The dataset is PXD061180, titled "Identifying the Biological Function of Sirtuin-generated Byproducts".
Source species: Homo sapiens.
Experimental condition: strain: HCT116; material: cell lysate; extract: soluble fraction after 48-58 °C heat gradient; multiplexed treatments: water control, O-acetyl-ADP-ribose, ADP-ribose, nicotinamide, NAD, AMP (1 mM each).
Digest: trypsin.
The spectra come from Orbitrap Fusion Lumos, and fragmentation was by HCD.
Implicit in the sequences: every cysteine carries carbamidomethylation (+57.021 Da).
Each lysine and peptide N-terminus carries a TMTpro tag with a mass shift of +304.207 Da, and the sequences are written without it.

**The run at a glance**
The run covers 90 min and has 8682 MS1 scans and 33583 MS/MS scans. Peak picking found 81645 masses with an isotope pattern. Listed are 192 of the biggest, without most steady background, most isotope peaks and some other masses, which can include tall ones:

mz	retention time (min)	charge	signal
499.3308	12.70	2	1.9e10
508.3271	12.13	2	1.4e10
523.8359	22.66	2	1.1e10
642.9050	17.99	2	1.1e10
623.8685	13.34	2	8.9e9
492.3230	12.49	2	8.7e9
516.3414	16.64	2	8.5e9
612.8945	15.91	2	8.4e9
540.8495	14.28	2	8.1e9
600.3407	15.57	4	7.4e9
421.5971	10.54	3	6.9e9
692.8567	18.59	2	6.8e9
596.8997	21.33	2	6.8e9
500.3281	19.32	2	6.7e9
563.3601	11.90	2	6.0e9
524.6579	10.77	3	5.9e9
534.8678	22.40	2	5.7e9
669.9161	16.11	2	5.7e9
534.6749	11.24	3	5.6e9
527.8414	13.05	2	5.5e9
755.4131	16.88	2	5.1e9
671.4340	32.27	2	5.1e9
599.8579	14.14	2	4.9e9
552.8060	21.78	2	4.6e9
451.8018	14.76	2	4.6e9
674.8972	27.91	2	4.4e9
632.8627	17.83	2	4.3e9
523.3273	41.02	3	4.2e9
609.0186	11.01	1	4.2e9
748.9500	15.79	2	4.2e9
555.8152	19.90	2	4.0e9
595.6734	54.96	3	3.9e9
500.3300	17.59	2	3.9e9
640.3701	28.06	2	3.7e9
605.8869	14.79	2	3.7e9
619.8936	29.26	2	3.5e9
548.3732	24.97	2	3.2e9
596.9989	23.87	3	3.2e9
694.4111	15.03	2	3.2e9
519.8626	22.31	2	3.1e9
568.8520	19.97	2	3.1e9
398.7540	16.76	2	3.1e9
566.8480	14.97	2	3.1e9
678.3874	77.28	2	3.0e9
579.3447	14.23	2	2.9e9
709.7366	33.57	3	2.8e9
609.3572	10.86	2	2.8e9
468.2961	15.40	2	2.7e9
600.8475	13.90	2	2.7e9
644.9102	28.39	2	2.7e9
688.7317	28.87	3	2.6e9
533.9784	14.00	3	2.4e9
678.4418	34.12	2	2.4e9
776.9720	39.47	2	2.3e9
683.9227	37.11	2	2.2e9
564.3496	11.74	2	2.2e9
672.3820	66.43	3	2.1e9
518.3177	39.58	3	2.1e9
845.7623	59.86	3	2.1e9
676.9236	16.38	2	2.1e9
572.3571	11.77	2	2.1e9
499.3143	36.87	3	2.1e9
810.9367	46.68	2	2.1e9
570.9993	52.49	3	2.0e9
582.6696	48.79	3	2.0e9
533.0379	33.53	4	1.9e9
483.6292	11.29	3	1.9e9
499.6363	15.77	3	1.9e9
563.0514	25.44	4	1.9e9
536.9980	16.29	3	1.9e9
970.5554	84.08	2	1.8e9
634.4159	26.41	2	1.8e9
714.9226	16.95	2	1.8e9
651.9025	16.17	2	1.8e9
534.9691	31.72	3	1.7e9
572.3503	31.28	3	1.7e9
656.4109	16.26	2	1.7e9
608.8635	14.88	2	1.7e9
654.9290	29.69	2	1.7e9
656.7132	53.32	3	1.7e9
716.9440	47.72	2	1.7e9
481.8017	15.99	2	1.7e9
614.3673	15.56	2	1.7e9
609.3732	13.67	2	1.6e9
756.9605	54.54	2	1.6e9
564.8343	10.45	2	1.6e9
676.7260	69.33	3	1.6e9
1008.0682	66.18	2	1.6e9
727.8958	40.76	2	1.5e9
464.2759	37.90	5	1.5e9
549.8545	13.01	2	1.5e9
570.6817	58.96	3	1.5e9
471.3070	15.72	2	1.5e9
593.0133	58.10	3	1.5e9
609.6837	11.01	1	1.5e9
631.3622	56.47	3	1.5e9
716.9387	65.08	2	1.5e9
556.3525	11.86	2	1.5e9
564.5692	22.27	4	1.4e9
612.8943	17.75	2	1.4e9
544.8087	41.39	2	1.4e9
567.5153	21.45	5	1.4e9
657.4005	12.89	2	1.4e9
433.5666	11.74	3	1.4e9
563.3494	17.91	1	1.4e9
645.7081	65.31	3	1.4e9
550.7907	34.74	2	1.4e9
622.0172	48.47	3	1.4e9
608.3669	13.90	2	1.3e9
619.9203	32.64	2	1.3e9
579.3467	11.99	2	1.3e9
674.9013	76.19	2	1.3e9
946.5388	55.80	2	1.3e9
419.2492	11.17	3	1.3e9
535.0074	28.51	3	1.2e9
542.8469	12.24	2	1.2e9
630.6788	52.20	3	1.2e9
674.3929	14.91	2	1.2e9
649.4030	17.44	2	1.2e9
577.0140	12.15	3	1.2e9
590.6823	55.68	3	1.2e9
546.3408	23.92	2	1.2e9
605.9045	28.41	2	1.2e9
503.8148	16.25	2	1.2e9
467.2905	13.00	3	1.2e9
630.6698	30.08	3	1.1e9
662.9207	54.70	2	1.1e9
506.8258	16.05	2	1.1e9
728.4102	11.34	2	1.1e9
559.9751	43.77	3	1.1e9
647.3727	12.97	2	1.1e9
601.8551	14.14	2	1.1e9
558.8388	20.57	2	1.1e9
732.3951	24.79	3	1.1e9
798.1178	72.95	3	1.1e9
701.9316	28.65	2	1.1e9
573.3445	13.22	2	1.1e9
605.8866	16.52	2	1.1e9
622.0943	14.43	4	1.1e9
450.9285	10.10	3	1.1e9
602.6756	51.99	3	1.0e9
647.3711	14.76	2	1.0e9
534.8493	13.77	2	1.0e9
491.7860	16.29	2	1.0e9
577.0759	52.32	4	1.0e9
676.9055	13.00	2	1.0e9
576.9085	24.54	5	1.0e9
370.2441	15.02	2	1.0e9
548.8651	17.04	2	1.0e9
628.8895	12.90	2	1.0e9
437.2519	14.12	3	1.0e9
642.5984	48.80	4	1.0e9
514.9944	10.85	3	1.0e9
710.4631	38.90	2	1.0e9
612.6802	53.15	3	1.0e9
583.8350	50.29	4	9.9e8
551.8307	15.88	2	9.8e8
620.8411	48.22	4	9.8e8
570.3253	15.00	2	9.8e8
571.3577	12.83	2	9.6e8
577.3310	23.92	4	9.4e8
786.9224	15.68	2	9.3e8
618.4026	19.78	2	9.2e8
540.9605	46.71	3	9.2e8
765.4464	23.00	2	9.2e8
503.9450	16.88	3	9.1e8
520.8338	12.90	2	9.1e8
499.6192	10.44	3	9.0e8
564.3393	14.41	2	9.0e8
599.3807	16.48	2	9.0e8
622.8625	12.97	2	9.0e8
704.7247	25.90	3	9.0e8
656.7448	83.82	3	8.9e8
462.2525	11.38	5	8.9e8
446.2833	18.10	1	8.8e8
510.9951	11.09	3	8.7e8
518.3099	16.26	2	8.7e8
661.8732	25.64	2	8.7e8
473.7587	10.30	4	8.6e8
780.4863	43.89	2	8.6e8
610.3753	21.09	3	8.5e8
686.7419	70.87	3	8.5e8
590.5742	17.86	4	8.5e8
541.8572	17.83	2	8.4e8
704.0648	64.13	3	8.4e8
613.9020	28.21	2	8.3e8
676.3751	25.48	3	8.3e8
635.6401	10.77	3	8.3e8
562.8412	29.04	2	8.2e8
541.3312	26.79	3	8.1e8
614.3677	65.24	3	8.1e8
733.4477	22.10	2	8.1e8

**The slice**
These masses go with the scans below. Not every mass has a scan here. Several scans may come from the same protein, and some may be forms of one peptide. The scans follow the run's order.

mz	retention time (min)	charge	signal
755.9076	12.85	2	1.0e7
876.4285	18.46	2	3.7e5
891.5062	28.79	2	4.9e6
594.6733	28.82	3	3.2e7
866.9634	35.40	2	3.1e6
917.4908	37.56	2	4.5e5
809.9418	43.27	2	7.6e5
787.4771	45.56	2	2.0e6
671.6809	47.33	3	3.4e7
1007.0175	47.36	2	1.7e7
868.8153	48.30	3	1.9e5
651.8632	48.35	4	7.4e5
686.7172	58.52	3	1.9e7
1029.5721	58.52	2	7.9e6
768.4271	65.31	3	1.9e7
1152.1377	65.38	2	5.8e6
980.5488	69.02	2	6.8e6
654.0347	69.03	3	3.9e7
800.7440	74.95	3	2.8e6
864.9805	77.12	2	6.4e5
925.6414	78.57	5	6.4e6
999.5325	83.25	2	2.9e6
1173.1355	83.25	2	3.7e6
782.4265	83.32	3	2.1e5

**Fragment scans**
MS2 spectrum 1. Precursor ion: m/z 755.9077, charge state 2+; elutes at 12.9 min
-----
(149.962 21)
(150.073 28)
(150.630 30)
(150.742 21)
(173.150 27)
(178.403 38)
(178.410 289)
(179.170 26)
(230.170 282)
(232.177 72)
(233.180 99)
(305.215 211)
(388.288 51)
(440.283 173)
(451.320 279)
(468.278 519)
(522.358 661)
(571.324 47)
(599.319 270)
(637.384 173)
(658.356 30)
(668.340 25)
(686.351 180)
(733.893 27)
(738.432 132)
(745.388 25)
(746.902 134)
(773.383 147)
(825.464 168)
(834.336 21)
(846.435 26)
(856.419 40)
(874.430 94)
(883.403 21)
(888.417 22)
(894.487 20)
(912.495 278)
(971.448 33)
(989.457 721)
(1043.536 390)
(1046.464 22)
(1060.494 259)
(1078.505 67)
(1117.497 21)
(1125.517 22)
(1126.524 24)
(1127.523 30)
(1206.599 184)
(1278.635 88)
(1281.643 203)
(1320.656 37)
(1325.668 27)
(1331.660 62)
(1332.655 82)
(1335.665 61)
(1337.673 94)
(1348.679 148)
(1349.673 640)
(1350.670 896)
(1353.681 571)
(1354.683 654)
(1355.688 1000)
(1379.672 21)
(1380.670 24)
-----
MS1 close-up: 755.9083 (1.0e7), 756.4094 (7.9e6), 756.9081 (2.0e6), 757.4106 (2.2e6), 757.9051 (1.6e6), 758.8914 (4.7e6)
Assignments: y(1) +K 451.32, y(2) +A 522.36, y(3) +D 637.38, y(4) +T 738.43, y(5) +S 825.46, y(6) +S 912.50, y(7) +M 1043.54, b(1) +Y 468.28, b(2) +M 599.32, b(3) +S 686.35, b(4) +S 773.38, b(5) +T 874.43, b(6) +D 989.46, b(7) +A 1060.49, y(6)-H2O 894.49, b(3)-H2O 668.34, b(5)-H2O 856.42, b(6)-H2O 971.45, a(1) 440.28, a(2) 571.32, a(3) 658.36, a(4) 745.39, a(5) 846.44, p-H2O 2+ 746.90, whole tag 305.22
Best hit: YMSSTDAK
How sure: confident, 99%

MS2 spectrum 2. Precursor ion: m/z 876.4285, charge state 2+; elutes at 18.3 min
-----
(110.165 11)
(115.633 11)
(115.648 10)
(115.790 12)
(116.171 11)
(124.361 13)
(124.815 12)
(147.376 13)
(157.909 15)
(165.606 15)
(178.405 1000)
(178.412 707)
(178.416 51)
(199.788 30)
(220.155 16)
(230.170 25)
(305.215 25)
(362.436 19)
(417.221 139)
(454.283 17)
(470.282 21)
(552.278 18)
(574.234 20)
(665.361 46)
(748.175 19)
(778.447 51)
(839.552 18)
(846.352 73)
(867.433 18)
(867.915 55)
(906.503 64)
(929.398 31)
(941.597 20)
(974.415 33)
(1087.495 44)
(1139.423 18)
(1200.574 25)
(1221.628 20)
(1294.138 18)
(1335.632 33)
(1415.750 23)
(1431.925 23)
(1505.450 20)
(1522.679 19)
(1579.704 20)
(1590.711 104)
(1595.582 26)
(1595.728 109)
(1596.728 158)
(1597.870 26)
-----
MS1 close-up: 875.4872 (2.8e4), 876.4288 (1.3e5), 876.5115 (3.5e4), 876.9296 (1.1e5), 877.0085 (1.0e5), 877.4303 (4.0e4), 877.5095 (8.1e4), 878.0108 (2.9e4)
Assignments: y(4) 417.22, y(8) 846.35, y(9) +Q 974.42, y(10) +L 1087.50, y(11) +L 1200.57, b(2) +SC 552.28, b(3) +L 665.36, b(4) +L 778.45, b(5) +Q 906.50, b(9) 1335.63, p-NH3 2+ 867.92, whole tag 305.22
Best hit: SCLLQGPCDAGNR
How sure: fairly confident, 85%

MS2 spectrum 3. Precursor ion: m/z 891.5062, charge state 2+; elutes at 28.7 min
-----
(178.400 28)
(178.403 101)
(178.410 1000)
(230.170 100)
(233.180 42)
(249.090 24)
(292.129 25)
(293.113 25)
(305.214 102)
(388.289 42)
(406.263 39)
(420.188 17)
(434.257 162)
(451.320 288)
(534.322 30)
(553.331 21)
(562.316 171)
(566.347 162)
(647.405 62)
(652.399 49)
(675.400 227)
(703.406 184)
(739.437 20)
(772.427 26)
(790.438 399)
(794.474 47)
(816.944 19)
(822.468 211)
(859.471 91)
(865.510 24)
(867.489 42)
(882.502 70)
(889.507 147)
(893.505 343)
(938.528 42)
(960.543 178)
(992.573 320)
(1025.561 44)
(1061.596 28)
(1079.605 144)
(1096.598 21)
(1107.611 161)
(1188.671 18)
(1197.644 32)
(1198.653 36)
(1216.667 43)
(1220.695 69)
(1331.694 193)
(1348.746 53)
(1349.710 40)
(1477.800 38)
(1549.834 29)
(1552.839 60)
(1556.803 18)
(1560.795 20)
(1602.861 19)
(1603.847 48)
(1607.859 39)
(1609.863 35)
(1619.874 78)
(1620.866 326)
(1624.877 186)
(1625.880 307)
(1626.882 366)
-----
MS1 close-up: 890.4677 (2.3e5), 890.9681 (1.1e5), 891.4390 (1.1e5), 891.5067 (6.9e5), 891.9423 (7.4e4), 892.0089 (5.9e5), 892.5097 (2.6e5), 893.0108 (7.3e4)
Assignments: y(1) +K 451.32, y(2) +D 566.35, y(3) +H 703.41, y(4) +S 790.44, y(5) +V 889.51, y(6) +A 960.54, y(7) +F 1107.61, y(8) +L 1220.70, y(9) +Q 1348.75, b(1) +E 434.26, b(2) +Q 562.32, b(3) +L 675.40, b(4) +F 822.47, b(5) +A 893.51, b(6) +V 992.57, b(7) +S 1079.61, b(8) +H 1216.67, b(9) +D 1331.69, y(4)-H2O 772.43, b(7)-H2O 1061.60, b(8)-H2O 1198.65, a(1) 406.26, a(2) 534.32, a(3) 647.41, a(4) 794.47, a(5) 865.51, a(8) 1188.67, p-H2O 2+ 882.50, whole tag 305.21
Best hit: EQLFAVSHDK
How sure: confident, 99%

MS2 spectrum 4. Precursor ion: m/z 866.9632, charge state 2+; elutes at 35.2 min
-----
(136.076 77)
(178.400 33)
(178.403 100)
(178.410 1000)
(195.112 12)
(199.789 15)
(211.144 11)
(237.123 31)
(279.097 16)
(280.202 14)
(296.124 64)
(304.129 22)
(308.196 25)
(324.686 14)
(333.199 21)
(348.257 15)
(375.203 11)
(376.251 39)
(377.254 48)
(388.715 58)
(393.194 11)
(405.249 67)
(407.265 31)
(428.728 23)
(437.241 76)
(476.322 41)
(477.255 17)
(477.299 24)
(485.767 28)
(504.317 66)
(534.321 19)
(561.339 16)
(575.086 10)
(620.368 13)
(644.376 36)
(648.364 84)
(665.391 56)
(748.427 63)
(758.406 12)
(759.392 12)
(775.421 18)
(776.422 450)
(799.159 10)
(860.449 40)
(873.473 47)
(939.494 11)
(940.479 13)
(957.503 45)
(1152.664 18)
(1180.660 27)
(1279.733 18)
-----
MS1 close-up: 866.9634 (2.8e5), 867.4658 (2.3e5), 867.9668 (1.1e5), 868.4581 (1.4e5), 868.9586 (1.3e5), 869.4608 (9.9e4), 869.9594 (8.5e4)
Assignments: y(2) +YN 296.12, y(8) 860.45, y(9) +P 957.50, b(1) +A 376.25, b(2) +T 477.30, b(3) +G 534.32, b(4) +N 648.36, b(5) +Q 776.42, b(6) +P 873.47, b(9) +PPL 1180.66, b(10) +V 1279.73, y(2)-NH3 279.10, y(9)-H2O 939.49, y(9)-NH3 940.48, b(5)-H2O 758.41, b(5)-NH3 759.39, a(1) 348.26, a(4) 620.37, a(5) 748.43, a(9) 1152.66, PPL internal 308.20, PPPL internal 405.25, PPLV internal 407.27, PPPLV internal 504.32, PPPLVG internal 561.34, imm Y 136.08
Best hit: ATGNQPPPLVGTYN
How sure: confident, 99%

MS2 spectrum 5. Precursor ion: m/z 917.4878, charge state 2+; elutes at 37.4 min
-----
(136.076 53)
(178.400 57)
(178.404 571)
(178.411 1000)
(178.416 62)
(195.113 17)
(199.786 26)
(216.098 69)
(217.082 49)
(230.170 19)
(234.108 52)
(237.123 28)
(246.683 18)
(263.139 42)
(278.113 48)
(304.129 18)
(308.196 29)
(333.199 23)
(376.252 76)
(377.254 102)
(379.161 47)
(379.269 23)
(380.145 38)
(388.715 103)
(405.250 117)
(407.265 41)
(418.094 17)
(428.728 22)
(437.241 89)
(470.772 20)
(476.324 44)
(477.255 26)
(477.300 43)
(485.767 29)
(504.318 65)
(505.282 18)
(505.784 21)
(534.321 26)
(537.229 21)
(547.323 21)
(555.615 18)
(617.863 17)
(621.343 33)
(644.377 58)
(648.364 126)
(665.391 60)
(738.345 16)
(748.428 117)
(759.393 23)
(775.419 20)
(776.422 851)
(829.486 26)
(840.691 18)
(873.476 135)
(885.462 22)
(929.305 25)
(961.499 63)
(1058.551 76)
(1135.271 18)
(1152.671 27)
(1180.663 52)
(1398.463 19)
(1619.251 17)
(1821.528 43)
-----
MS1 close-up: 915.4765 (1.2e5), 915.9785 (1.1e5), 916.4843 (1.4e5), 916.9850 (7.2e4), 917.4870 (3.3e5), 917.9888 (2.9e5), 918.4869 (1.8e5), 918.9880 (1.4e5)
Relative to scan 4, this peptide measures about 101.05 Da heavier. The peaks in common include that scan's b(1), b(2), b(3), b(4), b(5), b(6) and b(9). Moved by the same mass: that scan's y(8) to 961.50 (y(9) here), y(9) to 1058.55 (y(10) here).
Assignments: y(2) +NT 234.11, y(9) 961.50, y(10) +P 1058.55, b(1) +A 376.25, b(2) +T 477.30, b(3) +G 534.32, b(4) +N 648.36, b(5) +Q 776.42, b(6) +P 873.48, b(9) +PPL 1180.66, y(2)-H2O 216.10, y(2)-NH3 217.08, y(3)-H2O 379.16, y(3)-NH3 380.15, y(5)-H2O 537.23, b(5)-NH3 759.39, a(5) 748.43, a(9) 1152.67, PPL internal 308.20, PPPL internal 405.25, PPLV internal 407.27, PPPLV internal 504.32, imm Y 136.08
Best hit: ATGNQPPPLVGTYNT
How sure: confident, 99%

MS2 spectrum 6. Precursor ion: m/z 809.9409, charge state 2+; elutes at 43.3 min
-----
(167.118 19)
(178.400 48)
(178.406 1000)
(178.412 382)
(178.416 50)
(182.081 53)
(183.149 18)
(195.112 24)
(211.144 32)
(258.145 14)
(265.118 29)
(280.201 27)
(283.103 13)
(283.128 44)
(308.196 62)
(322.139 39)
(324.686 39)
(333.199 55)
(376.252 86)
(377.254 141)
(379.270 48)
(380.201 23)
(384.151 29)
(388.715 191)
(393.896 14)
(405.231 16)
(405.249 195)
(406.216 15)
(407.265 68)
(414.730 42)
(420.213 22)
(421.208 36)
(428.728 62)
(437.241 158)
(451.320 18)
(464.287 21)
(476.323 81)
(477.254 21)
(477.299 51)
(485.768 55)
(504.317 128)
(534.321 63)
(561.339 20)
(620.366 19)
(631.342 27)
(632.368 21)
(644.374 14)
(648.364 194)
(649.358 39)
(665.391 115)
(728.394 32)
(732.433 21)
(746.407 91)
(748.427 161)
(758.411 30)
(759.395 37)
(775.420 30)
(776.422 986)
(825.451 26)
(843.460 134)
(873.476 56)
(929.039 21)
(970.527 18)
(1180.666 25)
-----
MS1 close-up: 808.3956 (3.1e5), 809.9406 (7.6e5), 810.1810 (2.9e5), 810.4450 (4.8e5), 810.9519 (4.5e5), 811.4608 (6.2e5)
Relative to scan 4, the neutral mass is about 114.04 Da lighter. Shared peaks include that scan's b(1), b(2), b(3), b(4), b(5), b(6) and b(9). Shifted by that mass: scan 4's y(2) to 182.08 (y(1) here), y(8) to 746.41 (y(7) here), y(9) to 843.46 (y(8) here).
Assignments: y(1) +Y 182.08, y(2) +T 283.13, y(6) 649.36, y(7) +P 746.41, y(8) +P 843.46, b(1) +A 376.25, b(2) +T 477.30, b(3) +G 534.32, b(4) +N 648.36, b(5) +Q 776.42, b(6) +P 873.48, b(7) +P 970.53, b(9) +PL 1180.67, y(2)-H2O 265.12, y(3)-H2O 322.14, y(4)-H2O 421.21, y(7)-H2O 728.39, y(8)-H2O 825.45, b(4)-NH3 631.34, b(5)-H2O 758.41, b(5)-NH3 759.40, a(4) 620.37, a(5) 748.43, VGT internal 258.15, PPL internal 308.20, PPPL internal 405.25, PPLV internal 407.27, PPLVG internal 464.29, PPPLV internal 504.32, PPPLVG internal 561.34
Best hit: ATGNQPPPLVGTY
How sure: confident, 99%

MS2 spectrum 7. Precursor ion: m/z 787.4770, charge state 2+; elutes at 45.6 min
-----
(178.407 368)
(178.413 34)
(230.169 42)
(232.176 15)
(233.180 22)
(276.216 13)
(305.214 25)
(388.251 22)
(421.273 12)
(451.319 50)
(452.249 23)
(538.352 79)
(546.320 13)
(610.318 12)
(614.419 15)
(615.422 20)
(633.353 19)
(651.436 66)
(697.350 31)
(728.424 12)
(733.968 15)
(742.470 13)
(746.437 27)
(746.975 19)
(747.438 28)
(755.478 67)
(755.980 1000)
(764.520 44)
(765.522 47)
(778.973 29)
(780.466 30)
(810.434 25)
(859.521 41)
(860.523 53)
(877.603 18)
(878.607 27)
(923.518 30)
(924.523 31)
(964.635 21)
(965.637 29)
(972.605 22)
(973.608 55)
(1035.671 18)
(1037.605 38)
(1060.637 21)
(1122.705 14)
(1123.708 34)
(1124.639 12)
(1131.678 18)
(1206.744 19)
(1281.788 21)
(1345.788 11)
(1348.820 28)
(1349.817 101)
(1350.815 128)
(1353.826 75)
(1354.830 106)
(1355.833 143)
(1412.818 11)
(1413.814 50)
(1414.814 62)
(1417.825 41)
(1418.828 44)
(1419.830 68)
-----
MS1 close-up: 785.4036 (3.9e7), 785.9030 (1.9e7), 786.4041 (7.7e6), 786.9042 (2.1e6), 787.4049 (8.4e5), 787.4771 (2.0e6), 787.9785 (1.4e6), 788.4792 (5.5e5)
Assignments: y(1) +K 451.32, y(2) +S 538.35, y(3) +L 651.44, y(4) +L 764.52, y(5) +I 877.60, y(6) +S 964.64, y(7) +A 1035.67, y(8) +S 1122.71, b(1) +M[Oxidation] 452.25, b(3) +SA 610.32, b(4) +S 697.35, b(5) +I 810.43, b(6) +L 923.52, b(3)-CH4SO 546.32, b(4)-CH4SO 633.35, b(5)-CH4SO 746.44, b(6)-CH4SO 859.52, b(7)-CH4SO 972.61, p-CH4SO 2+ 755.48, whole tag 305.21, b(6) M+1 924.52
Best hit: M[Oxidation]SASILLSK
How sure: fairly confident, 90%

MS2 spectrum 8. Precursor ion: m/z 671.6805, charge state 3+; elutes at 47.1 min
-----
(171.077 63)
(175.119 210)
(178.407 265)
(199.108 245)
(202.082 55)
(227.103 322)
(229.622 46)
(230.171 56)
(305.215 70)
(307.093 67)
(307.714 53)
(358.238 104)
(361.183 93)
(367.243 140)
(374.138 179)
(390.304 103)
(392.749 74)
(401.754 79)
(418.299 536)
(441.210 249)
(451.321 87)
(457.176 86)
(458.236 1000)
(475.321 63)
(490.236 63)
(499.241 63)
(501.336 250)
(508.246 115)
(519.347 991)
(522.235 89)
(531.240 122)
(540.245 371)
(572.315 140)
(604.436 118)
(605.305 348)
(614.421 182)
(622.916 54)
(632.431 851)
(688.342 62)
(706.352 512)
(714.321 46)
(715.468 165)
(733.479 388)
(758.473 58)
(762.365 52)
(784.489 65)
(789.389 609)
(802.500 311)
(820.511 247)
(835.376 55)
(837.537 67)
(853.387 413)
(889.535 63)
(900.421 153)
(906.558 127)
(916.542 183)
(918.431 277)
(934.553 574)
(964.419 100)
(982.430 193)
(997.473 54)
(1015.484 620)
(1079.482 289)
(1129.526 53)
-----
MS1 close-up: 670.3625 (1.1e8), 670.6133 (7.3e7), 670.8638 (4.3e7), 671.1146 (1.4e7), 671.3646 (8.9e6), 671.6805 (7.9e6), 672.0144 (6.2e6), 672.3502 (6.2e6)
Assignments: y(1) +R 175.12, y(3) +GE 361.18, y(4) +P 458.24, y(4) 2+ 229.62, y(5) +F 605.31, y(6) +T 706.35, y(7) +M[Oxidation] 853.39, y(8) +E 982.43, y(9) +P 1079.48, y(9) 2+ 540.25, b(1) +L 418.30, b(2) +T 519.35, b(3) +I 632.43, b(4) +T 733.48, b(5) +S 820.51, b(6) +N 934.55, y(4)-NH3 441.21, y(6)-H2O 688.34, y(7)-CH4SO 789.39, y(7)-H2O 835.38, y(8)-CH4SO 918.43, y(8)-H2O 964.42, y(9)-CH4SO 1015.48, y(9)-CH4SO 2+ 508.25, y(9)-H2O 2+ 531.24, y(10)-CH4SO 1129.53, b(2)-H2O 501.34, b(3)-H2O 614.42, b(4)-H2O 715.47, b(5)-H2O 802.50, b(6)-H2O 916.54, a(1) 390.30, a(3) 604.44, a(6) 906.56, PE-CO internal 199.11, SN internal 202.08, PE internal 227.10, PEM[Oxidation] internal 374.14, whole tag 305.22
Best hit: LTITSNPEM[Oxidation]TFPGER
How sure: confident, 99%

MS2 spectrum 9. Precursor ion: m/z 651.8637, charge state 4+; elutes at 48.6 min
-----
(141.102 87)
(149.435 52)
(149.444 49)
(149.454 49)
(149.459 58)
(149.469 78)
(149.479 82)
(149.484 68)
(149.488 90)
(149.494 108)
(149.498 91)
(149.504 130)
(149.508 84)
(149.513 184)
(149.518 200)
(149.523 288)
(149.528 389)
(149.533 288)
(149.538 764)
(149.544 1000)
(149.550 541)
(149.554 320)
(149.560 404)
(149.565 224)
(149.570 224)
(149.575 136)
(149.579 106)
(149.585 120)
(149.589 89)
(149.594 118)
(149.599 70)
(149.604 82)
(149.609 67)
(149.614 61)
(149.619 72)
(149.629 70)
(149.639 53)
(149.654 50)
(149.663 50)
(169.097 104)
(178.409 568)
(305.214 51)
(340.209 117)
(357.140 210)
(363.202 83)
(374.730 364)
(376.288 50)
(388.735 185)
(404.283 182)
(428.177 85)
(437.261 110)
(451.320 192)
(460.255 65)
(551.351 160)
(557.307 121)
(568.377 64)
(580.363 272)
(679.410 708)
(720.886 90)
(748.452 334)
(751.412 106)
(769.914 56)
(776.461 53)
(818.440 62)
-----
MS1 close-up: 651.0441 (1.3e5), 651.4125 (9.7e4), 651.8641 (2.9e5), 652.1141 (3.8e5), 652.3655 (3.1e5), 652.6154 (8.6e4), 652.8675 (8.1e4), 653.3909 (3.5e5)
Assignments: y(1) +K 451.32, y(2) +E 580.36, y(4) +PA 748.45, y(4) 2+ 374.73, y(12) 2+ 720.89, b(1) +V 404.28, b(2) +F 551.35, b(3) +Q 679.41, b(4) +P 776.46, a(1) 376.29, PSGD internal 357.14, PPPA internal 363.20, PSGDA internal 428.18, PPPPA internal 460.26, PPPPPA internal 557.31, whole tag 305.21
Best hit: VFQPPPPPPPAPSGDAPAEK
How sure: fairly confident, 90%

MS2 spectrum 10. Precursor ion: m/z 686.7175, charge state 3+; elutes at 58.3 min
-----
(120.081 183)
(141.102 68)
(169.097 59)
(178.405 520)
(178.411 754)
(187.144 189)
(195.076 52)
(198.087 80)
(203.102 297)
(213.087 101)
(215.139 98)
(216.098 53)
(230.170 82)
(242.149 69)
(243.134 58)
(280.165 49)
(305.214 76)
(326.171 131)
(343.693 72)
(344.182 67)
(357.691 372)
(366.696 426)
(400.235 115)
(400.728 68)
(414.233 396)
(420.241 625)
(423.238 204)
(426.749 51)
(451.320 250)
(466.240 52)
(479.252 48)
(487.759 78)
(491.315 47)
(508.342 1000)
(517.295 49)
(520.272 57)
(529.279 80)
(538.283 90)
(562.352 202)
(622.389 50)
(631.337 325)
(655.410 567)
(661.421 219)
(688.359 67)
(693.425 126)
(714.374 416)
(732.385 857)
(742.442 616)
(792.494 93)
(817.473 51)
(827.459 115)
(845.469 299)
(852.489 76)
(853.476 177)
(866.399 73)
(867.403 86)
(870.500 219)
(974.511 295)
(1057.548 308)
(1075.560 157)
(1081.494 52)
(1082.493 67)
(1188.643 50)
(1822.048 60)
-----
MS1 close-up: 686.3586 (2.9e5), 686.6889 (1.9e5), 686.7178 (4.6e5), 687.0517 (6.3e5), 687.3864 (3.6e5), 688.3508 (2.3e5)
Assignments: y(1) +K 451.32, y(2) +G 508.34, y(3) +F 655.41, y(4) +S 742.44, y(5) +Q 870.50, b(1) +D 420.24, b(2) +P 517.30, b(3) +N 631.34, b(4) +T 732.39, b(5) +I 845.47, b(6) +E 974.51, b(7) +T 1075.56, b(8) +L 1188.64, y(2)-NH3 491.32, y(5)-H2O 852.49, y(5)-NH3 853.48, y(5)-H2O 2+ 426.75, b(4)-H2O 714.37, b(5)-H2O 827.46, b(7)-H2O 1057.55, a(5) 817.47, TI-CO internal 187.14, NT-H2O internal 198.09, TI internal 215.14, NT internal 216.10, LQ internal 242.15, IE internal 243.13, TIE-H2O internal 326.17, TIE internal 344.18, imm F 120.08, whole tag 305.21
Best hit: DPNTIETLQSFGK
How sure: confident, 99%

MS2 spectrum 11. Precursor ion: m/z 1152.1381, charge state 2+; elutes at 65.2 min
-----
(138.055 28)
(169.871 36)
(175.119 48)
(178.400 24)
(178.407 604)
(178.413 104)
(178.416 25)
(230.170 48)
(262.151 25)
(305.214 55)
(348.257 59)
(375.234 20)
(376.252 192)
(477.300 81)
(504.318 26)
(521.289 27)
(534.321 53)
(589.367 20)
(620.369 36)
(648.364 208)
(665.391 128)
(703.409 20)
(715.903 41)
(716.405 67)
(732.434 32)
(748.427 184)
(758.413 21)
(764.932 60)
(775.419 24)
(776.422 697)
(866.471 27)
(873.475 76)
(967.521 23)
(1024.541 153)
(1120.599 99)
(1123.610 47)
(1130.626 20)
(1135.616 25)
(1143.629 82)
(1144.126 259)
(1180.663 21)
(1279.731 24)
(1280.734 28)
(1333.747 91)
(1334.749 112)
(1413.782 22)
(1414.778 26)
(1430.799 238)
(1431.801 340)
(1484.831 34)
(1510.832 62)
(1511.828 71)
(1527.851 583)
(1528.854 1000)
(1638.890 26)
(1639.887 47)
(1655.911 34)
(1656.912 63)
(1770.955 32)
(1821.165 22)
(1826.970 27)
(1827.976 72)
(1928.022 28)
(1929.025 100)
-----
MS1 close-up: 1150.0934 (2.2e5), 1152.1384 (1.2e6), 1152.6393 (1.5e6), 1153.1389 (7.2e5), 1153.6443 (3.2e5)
Against scan 5, this peptide measures about 469.30 Da heavier. The peaks in common include scan 5's b(1), b(2), b(3), b(4), b(5), b(6) and b(9). Shifted by that mass: that scan's y(2) to 703.41 (y(6) here), y(9) to 1430.80 (y(13) here), y(10) to 1527.85 (y(14) here).
Assignments: y(1) +R 175.12, y(2) +S 262.15, y(3) +L 375.23, y(5) +TL 589.37, y(6) +N 703.41, y(7) +Y 866.47, y(8) +T 967.52, y(9) +G 1024.54, y(10) +V 1123.61, y(12) +PL 1333.75, y(13) +P 1430.80, y(13) 2+ 715.90, y(14) +P 1527.85, y(15) +Q 1655.91, y(17) +GN 1826.97, y(18) +T 1928.02, b(1) +A 376.25, b(2) +T 477.30, b(3) +G 534.32, b(4) +N 648.36, b(5) +Q 776.42, b(6) +P 873.48, b(9) +PPL 1180.66, b(10) +V 1279.73, b(16) 1929.03, y(13)-NH3 1413.78, y(14)-NH3 1510.83, y(15)-NH3 1638.89, b(5)-H2O 758.41, a(1) 348.26, a(4) 620.37, a(5) 748.43, p-NH3 2+ 1143.63, PPPLV internal 504.32, whole tag 305.21, y(13) 2+ M+1 716.41, b(10) M+1 1280.73, y(12) M+1 1334.75, y(13)-NH3 M+1 1414.78, y(13) M+1 1431.80, y(14)-NH3 M+1 1511.83, y(14) M+1 1528.85, y(15)-NH3 M+1 1639.89, y(15) M+1 1656.91
Best hit: ATGNQPPPLVGTYNTLLSR
How sure: confident, 99%

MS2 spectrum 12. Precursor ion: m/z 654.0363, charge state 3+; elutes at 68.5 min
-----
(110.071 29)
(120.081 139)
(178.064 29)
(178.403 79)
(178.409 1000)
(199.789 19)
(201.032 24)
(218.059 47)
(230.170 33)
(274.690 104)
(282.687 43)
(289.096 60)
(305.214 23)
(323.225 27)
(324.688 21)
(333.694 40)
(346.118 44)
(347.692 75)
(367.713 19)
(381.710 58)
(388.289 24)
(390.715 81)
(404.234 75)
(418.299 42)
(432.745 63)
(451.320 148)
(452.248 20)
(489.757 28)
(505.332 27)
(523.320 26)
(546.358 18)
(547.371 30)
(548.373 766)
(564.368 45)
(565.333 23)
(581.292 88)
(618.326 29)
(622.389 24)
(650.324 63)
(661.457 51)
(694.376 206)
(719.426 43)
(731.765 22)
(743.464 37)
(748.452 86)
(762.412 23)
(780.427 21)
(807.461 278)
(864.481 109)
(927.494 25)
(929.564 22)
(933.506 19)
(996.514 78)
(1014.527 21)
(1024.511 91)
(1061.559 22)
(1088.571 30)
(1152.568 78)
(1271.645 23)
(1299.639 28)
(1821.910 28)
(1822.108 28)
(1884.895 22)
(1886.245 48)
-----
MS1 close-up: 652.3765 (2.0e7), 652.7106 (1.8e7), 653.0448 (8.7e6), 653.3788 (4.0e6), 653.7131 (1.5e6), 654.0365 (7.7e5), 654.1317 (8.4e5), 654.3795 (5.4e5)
Assignments: y(1) +K 451.32, y(2) +P 548.37, y(2) 2+ 274.69, y(3) +I 661.46, b(1) +M[Oxidation] 452.25, b(2) +E 581.29, b(3) +L 694.38, b(4) +L 807.46, b(5) +G 864.48, b(6) +C 1024.51, b(7) +Q 1152.57, b(8) +F 1299.64, b(4)-CH4SO 743.46, b(7)-CH4SO 1088.57, a(6) 996.51, a(8) 1271.65, GC internal 218.06, CQ internal 289.10, GCQ internal 346.12, imm F 120.08, whole tag 305.21
Best hit: M[Oxidation]ELLGCQFIPK
How sure: confident, 99%

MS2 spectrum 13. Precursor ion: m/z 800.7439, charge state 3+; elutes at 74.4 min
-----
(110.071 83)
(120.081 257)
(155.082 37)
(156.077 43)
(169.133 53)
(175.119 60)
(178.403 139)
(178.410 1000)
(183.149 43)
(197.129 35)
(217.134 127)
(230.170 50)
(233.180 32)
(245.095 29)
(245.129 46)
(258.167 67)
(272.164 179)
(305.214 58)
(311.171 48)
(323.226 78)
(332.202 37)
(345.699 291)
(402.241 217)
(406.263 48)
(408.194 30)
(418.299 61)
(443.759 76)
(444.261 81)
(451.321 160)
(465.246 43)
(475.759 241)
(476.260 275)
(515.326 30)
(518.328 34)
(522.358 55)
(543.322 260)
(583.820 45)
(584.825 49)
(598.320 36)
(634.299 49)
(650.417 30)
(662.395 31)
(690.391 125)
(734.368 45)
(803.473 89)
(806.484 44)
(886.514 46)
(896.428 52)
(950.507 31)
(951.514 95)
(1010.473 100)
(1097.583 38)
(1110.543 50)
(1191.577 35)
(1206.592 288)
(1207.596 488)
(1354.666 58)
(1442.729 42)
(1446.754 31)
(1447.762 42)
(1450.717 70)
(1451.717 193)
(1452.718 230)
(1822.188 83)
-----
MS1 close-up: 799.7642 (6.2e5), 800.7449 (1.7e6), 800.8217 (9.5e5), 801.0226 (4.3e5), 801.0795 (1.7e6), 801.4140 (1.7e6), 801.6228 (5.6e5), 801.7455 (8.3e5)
Assignments: y(1) +R 175.12, y(5) 634.30, y(7) +YV 896.43, y(8) +N 1010.47, y(10) +PV 1206.59, y(12) +PF 1450.72, b(1) +T 406.26, b(2) +H 543.32, b(2) 2+ 272.16, b(3) +F 690.39, b(3) 2+ 345.70, b(4) +L 803.47, b(4) 2+ 402.24, b(5) +M[Oxidation] 950.51, b(5) 2+ 475.76, b(5)-CH4SO 886.51, a(2) 515.33, a(3) 662.40, PVN internal 311.17, FLM[Oxidation] internal 408.19, imm H 110.07, imm F 120.08, whole tag 305.21, b(5) 2+ M+1 476.26
Best hit: THFLM[Oxidation]PFPVNYVGECIR
How sure: confident, 99%

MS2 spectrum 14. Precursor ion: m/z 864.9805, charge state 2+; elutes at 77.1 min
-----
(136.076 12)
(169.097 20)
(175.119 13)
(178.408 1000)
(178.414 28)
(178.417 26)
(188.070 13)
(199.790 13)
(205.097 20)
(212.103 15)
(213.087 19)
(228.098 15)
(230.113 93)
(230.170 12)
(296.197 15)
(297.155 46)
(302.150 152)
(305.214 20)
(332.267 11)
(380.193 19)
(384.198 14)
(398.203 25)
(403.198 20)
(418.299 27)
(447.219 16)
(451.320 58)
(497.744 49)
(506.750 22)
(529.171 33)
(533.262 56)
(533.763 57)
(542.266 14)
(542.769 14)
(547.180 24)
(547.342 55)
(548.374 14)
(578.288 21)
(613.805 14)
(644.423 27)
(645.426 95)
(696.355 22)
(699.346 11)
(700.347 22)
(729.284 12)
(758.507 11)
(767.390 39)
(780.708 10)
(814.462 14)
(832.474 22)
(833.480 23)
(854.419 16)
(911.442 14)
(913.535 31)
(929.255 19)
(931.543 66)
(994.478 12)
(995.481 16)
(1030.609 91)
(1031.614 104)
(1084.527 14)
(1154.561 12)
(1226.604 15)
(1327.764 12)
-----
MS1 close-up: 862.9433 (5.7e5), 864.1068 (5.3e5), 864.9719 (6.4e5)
Assignments: y(1) +W 205.10, y(2) +P 302.15, y(3) +T 403.20, y(6) +PAQ 699.35, b(1) +I 418.30, b(2) +E 547.34, b(5) +PST 832.47, b(6) +V 931.54, b(7) +V 1030.61, b(5)-H2O 814.46, b(6)-H2O 913.54, whole tag 305.21, b(5) M+1 833.48, b(7) M+1 1031.61
Best hit: IEPSTVVPAQTPW
How sure: confident, 99%

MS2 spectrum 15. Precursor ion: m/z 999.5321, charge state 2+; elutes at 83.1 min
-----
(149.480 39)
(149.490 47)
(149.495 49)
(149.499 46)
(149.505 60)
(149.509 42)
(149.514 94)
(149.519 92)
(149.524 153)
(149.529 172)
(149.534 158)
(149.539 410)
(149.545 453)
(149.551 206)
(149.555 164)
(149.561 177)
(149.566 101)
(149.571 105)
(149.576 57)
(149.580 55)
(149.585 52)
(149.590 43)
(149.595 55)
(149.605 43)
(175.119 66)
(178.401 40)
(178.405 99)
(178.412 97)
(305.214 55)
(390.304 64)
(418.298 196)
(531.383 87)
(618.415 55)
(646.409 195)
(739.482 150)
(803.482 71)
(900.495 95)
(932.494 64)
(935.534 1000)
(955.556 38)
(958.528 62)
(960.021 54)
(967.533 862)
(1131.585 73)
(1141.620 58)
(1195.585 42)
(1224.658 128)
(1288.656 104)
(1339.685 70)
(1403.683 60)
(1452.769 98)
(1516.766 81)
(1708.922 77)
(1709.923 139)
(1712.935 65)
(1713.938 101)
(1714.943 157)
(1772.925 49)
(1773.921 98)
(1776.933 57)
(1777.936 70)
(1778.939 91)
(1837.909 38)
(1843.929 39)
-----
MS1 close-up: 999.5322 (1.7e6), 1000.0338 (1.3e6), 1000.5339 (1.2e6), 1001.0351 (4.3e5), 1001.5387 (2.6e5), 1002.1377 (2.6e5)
Assignments: y(1) +R 175.12, y(7) 803.48, b(1) +L 418.30, b(2) +L 531.38, b(3) +D 646.41, b(8) 1195.59, y(7)-CH4SO 739.48, y(8)-H2O 900.50, y(9)-CH4SO 955.56, y(11)-CH4SO 1141.62, y(12)-CH4SO 1288.66, y(13)-CH4SO 1403.68, y(14)-CH4SO 1516.77, b(8)-CH4SO 1131.59, a(1) 390.30, a(3) 618.42, p-CH4SO 2+ 967.53, whole tag 305.21
Best hit: LLDM[Oxidation]GETDLM[Oxidation]LAALR
How sure: fairly confident, 90%

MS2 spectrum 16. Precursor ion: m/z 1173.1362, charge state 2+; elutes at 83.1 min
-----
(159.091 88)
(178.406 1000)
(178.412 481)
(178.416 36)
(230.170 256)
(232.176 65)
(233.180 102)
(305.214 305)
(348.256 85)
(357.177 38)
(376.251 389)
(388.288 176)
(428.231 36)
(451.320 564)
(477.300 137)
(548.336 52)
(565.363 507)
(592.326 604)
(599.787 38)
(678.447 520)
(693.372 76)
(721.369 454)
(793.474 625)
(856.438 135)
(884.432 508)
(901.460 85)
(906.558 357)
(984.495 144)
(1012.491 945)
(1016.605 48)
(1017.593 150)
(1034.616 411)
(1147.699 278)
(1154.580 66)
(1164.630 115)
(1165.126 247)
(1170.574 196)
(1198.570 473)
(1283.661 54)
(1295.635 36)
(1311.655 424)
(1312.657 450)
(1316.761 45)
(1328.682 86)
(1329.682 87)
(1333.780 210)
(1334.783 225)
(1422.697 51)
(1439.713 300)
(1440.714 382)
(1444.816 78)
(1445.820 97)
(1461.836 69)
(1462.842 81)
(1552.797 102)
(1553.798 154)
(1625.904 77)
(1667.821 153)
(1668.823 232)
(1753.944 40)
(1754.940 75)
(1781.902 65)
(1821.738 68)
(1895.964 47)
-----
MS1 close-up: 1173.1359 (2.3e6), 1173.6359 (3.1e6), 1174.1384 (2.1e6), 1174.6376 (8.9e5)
Assignments: y(1) +K 451.32, y(2) +N 565.36, y(3) +L 678.45, y(4) +D 793.47, y(5) +I 906.56, y(6) +Q 1034.62, y(7) +L 1147.70, y(8) +W 1333.78, y(9) +Q 1461.84, y(11) +EY 1753.94, b(1) +A 376.25, b(2) +T 477.30, b(3) +D 592.33, b(4) +E 721.37, b(5) +Y 884.43, b(6) +Q 1012.49, b(7) +W 1198.57, b(8) +L 1311.66, b(9) +Q 1439.71, b(10) +I 1552.80, b(11) +D 1667.82, y(2)-NH3 548.34, y(6)-H2O 1016.61, y(6)-NH3 1017.59, y(8)-NH3 1316.76, y(9)-NH3 1444.82, b(9)-NH3 1422.70, a(1) 348.26, a(4) 693.37, a(5) 856.44, a(6) 984.50, a(7) 1170.57, a(8) 1283.66, p-NH3 2+ 1164.63, QID internal 357.18, QWL internal 428.23, imm W 159.09, whole tag 305.21, p-NH3 2+ M+1 1165.13, b(8) M+1 1312.66, y(8) M+1 1334.78, b(9) M+1 1440.71, y(9)-NH3 M+1 1445.82, y(9) M+1 1462.84, b(10) M+1 1553.80, b(11) M+1 1668.82, y(11) M+1 1754.94
Best hit: ATDEYQWLQIDLNK
How sure: confident, 99%

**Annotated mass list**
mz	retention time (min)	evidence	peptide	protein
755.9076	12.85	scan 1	YMSSTDAK	UNC45A
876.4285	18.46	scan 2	SCLLQGPCDAGNR	UNC45A
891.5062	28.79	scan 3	EQLFAVSHDK	PITRM1
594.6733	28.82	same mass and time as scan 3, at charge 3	EQLFAVSHDK	PITRM1
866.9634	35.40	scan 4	ATGNQPPPLVGTYN	DCBLD2
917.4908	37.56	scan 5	ATGNQPPPLVGTYNT	DCBLD2
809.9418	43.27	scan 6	ATGNQPPPLVGTY	DCBLD2
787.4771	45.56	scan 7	M[Oxidation]SASILLSK	UNC45A
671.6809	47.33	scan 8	LTITSNPEM[Oxidation]TFPGER	UNC45A
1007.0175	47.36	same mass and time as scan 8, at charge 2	LTITSNPEM[Oxidation]TFPGER	UNC45A
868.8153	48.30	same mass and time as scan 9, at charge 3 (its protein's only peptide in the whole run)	VFQPPPPPPPAPSGDAPAEK	PPP1R9B (rests on one peptide)
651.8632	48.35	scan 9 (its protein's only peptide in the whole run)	VFQPPPPPPPAPSGDAPAEK	PPP1R9B (rests on one peptide)
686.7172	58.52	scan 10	DPNTIETLQSFGK	PITRM1
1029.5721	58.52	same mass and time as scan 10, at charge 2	DPNTIETLQSFGK	PITRM1
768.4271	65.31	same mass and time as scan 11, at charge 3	ATGNQPPPLVGTYNTLLSR	DCBLD2
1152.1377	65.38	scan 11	ATGNQPPPLVGTYNTLLSR	DCBLD2
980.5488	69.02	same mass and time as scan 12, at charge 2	M[Oxidation]ELLGCQFIPK	DCBLD2
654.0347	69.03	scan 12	M[Oxidation]ELLGCQFIPK	DCBLD2
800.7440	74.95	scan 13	THFLM[Oxidation]PFPVNYVGECIR	PITRM1
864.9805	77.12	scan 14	IEPSTVVPAQTPW	PITRM1
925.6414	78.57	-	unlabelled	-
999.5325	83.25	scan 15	LLDM[Oxidation]GETDLM[Oxidation]LAALR	UNC45A
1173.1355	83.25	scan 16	ATDEYQWLQIDLNK	DCBLD2
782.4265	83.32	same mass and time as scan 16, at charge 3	ATDEYQWLQIDLNK	DCBLD2

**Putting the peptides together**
- Scans 1, 2, 7, 8 and 15: 5 peptides of Protein unc-45 homolog A (UNC45A, Q9H3U1). These scans cover residues 145-152, 203-217, 369-377, 419-431 and 715-729 of its 944 residues.
- Scans 3, 10, 13 and 14: 4 peptides of Presequence protease, mitochondrial (PITRM1, Q5JRX3). These scans cover residues 291-303, 855-871, 925-937 and 991-1000 of its 1037 residues.
- Scans 4, 5, 6, 11, 12 and 16: 6 peptides of Discoidin, CUB and LCCL domain-containing protein 2 (DCBLD2, Q96PD2). These scans cover residues 344-357, 444-454 and 703-721 of its 775 residues.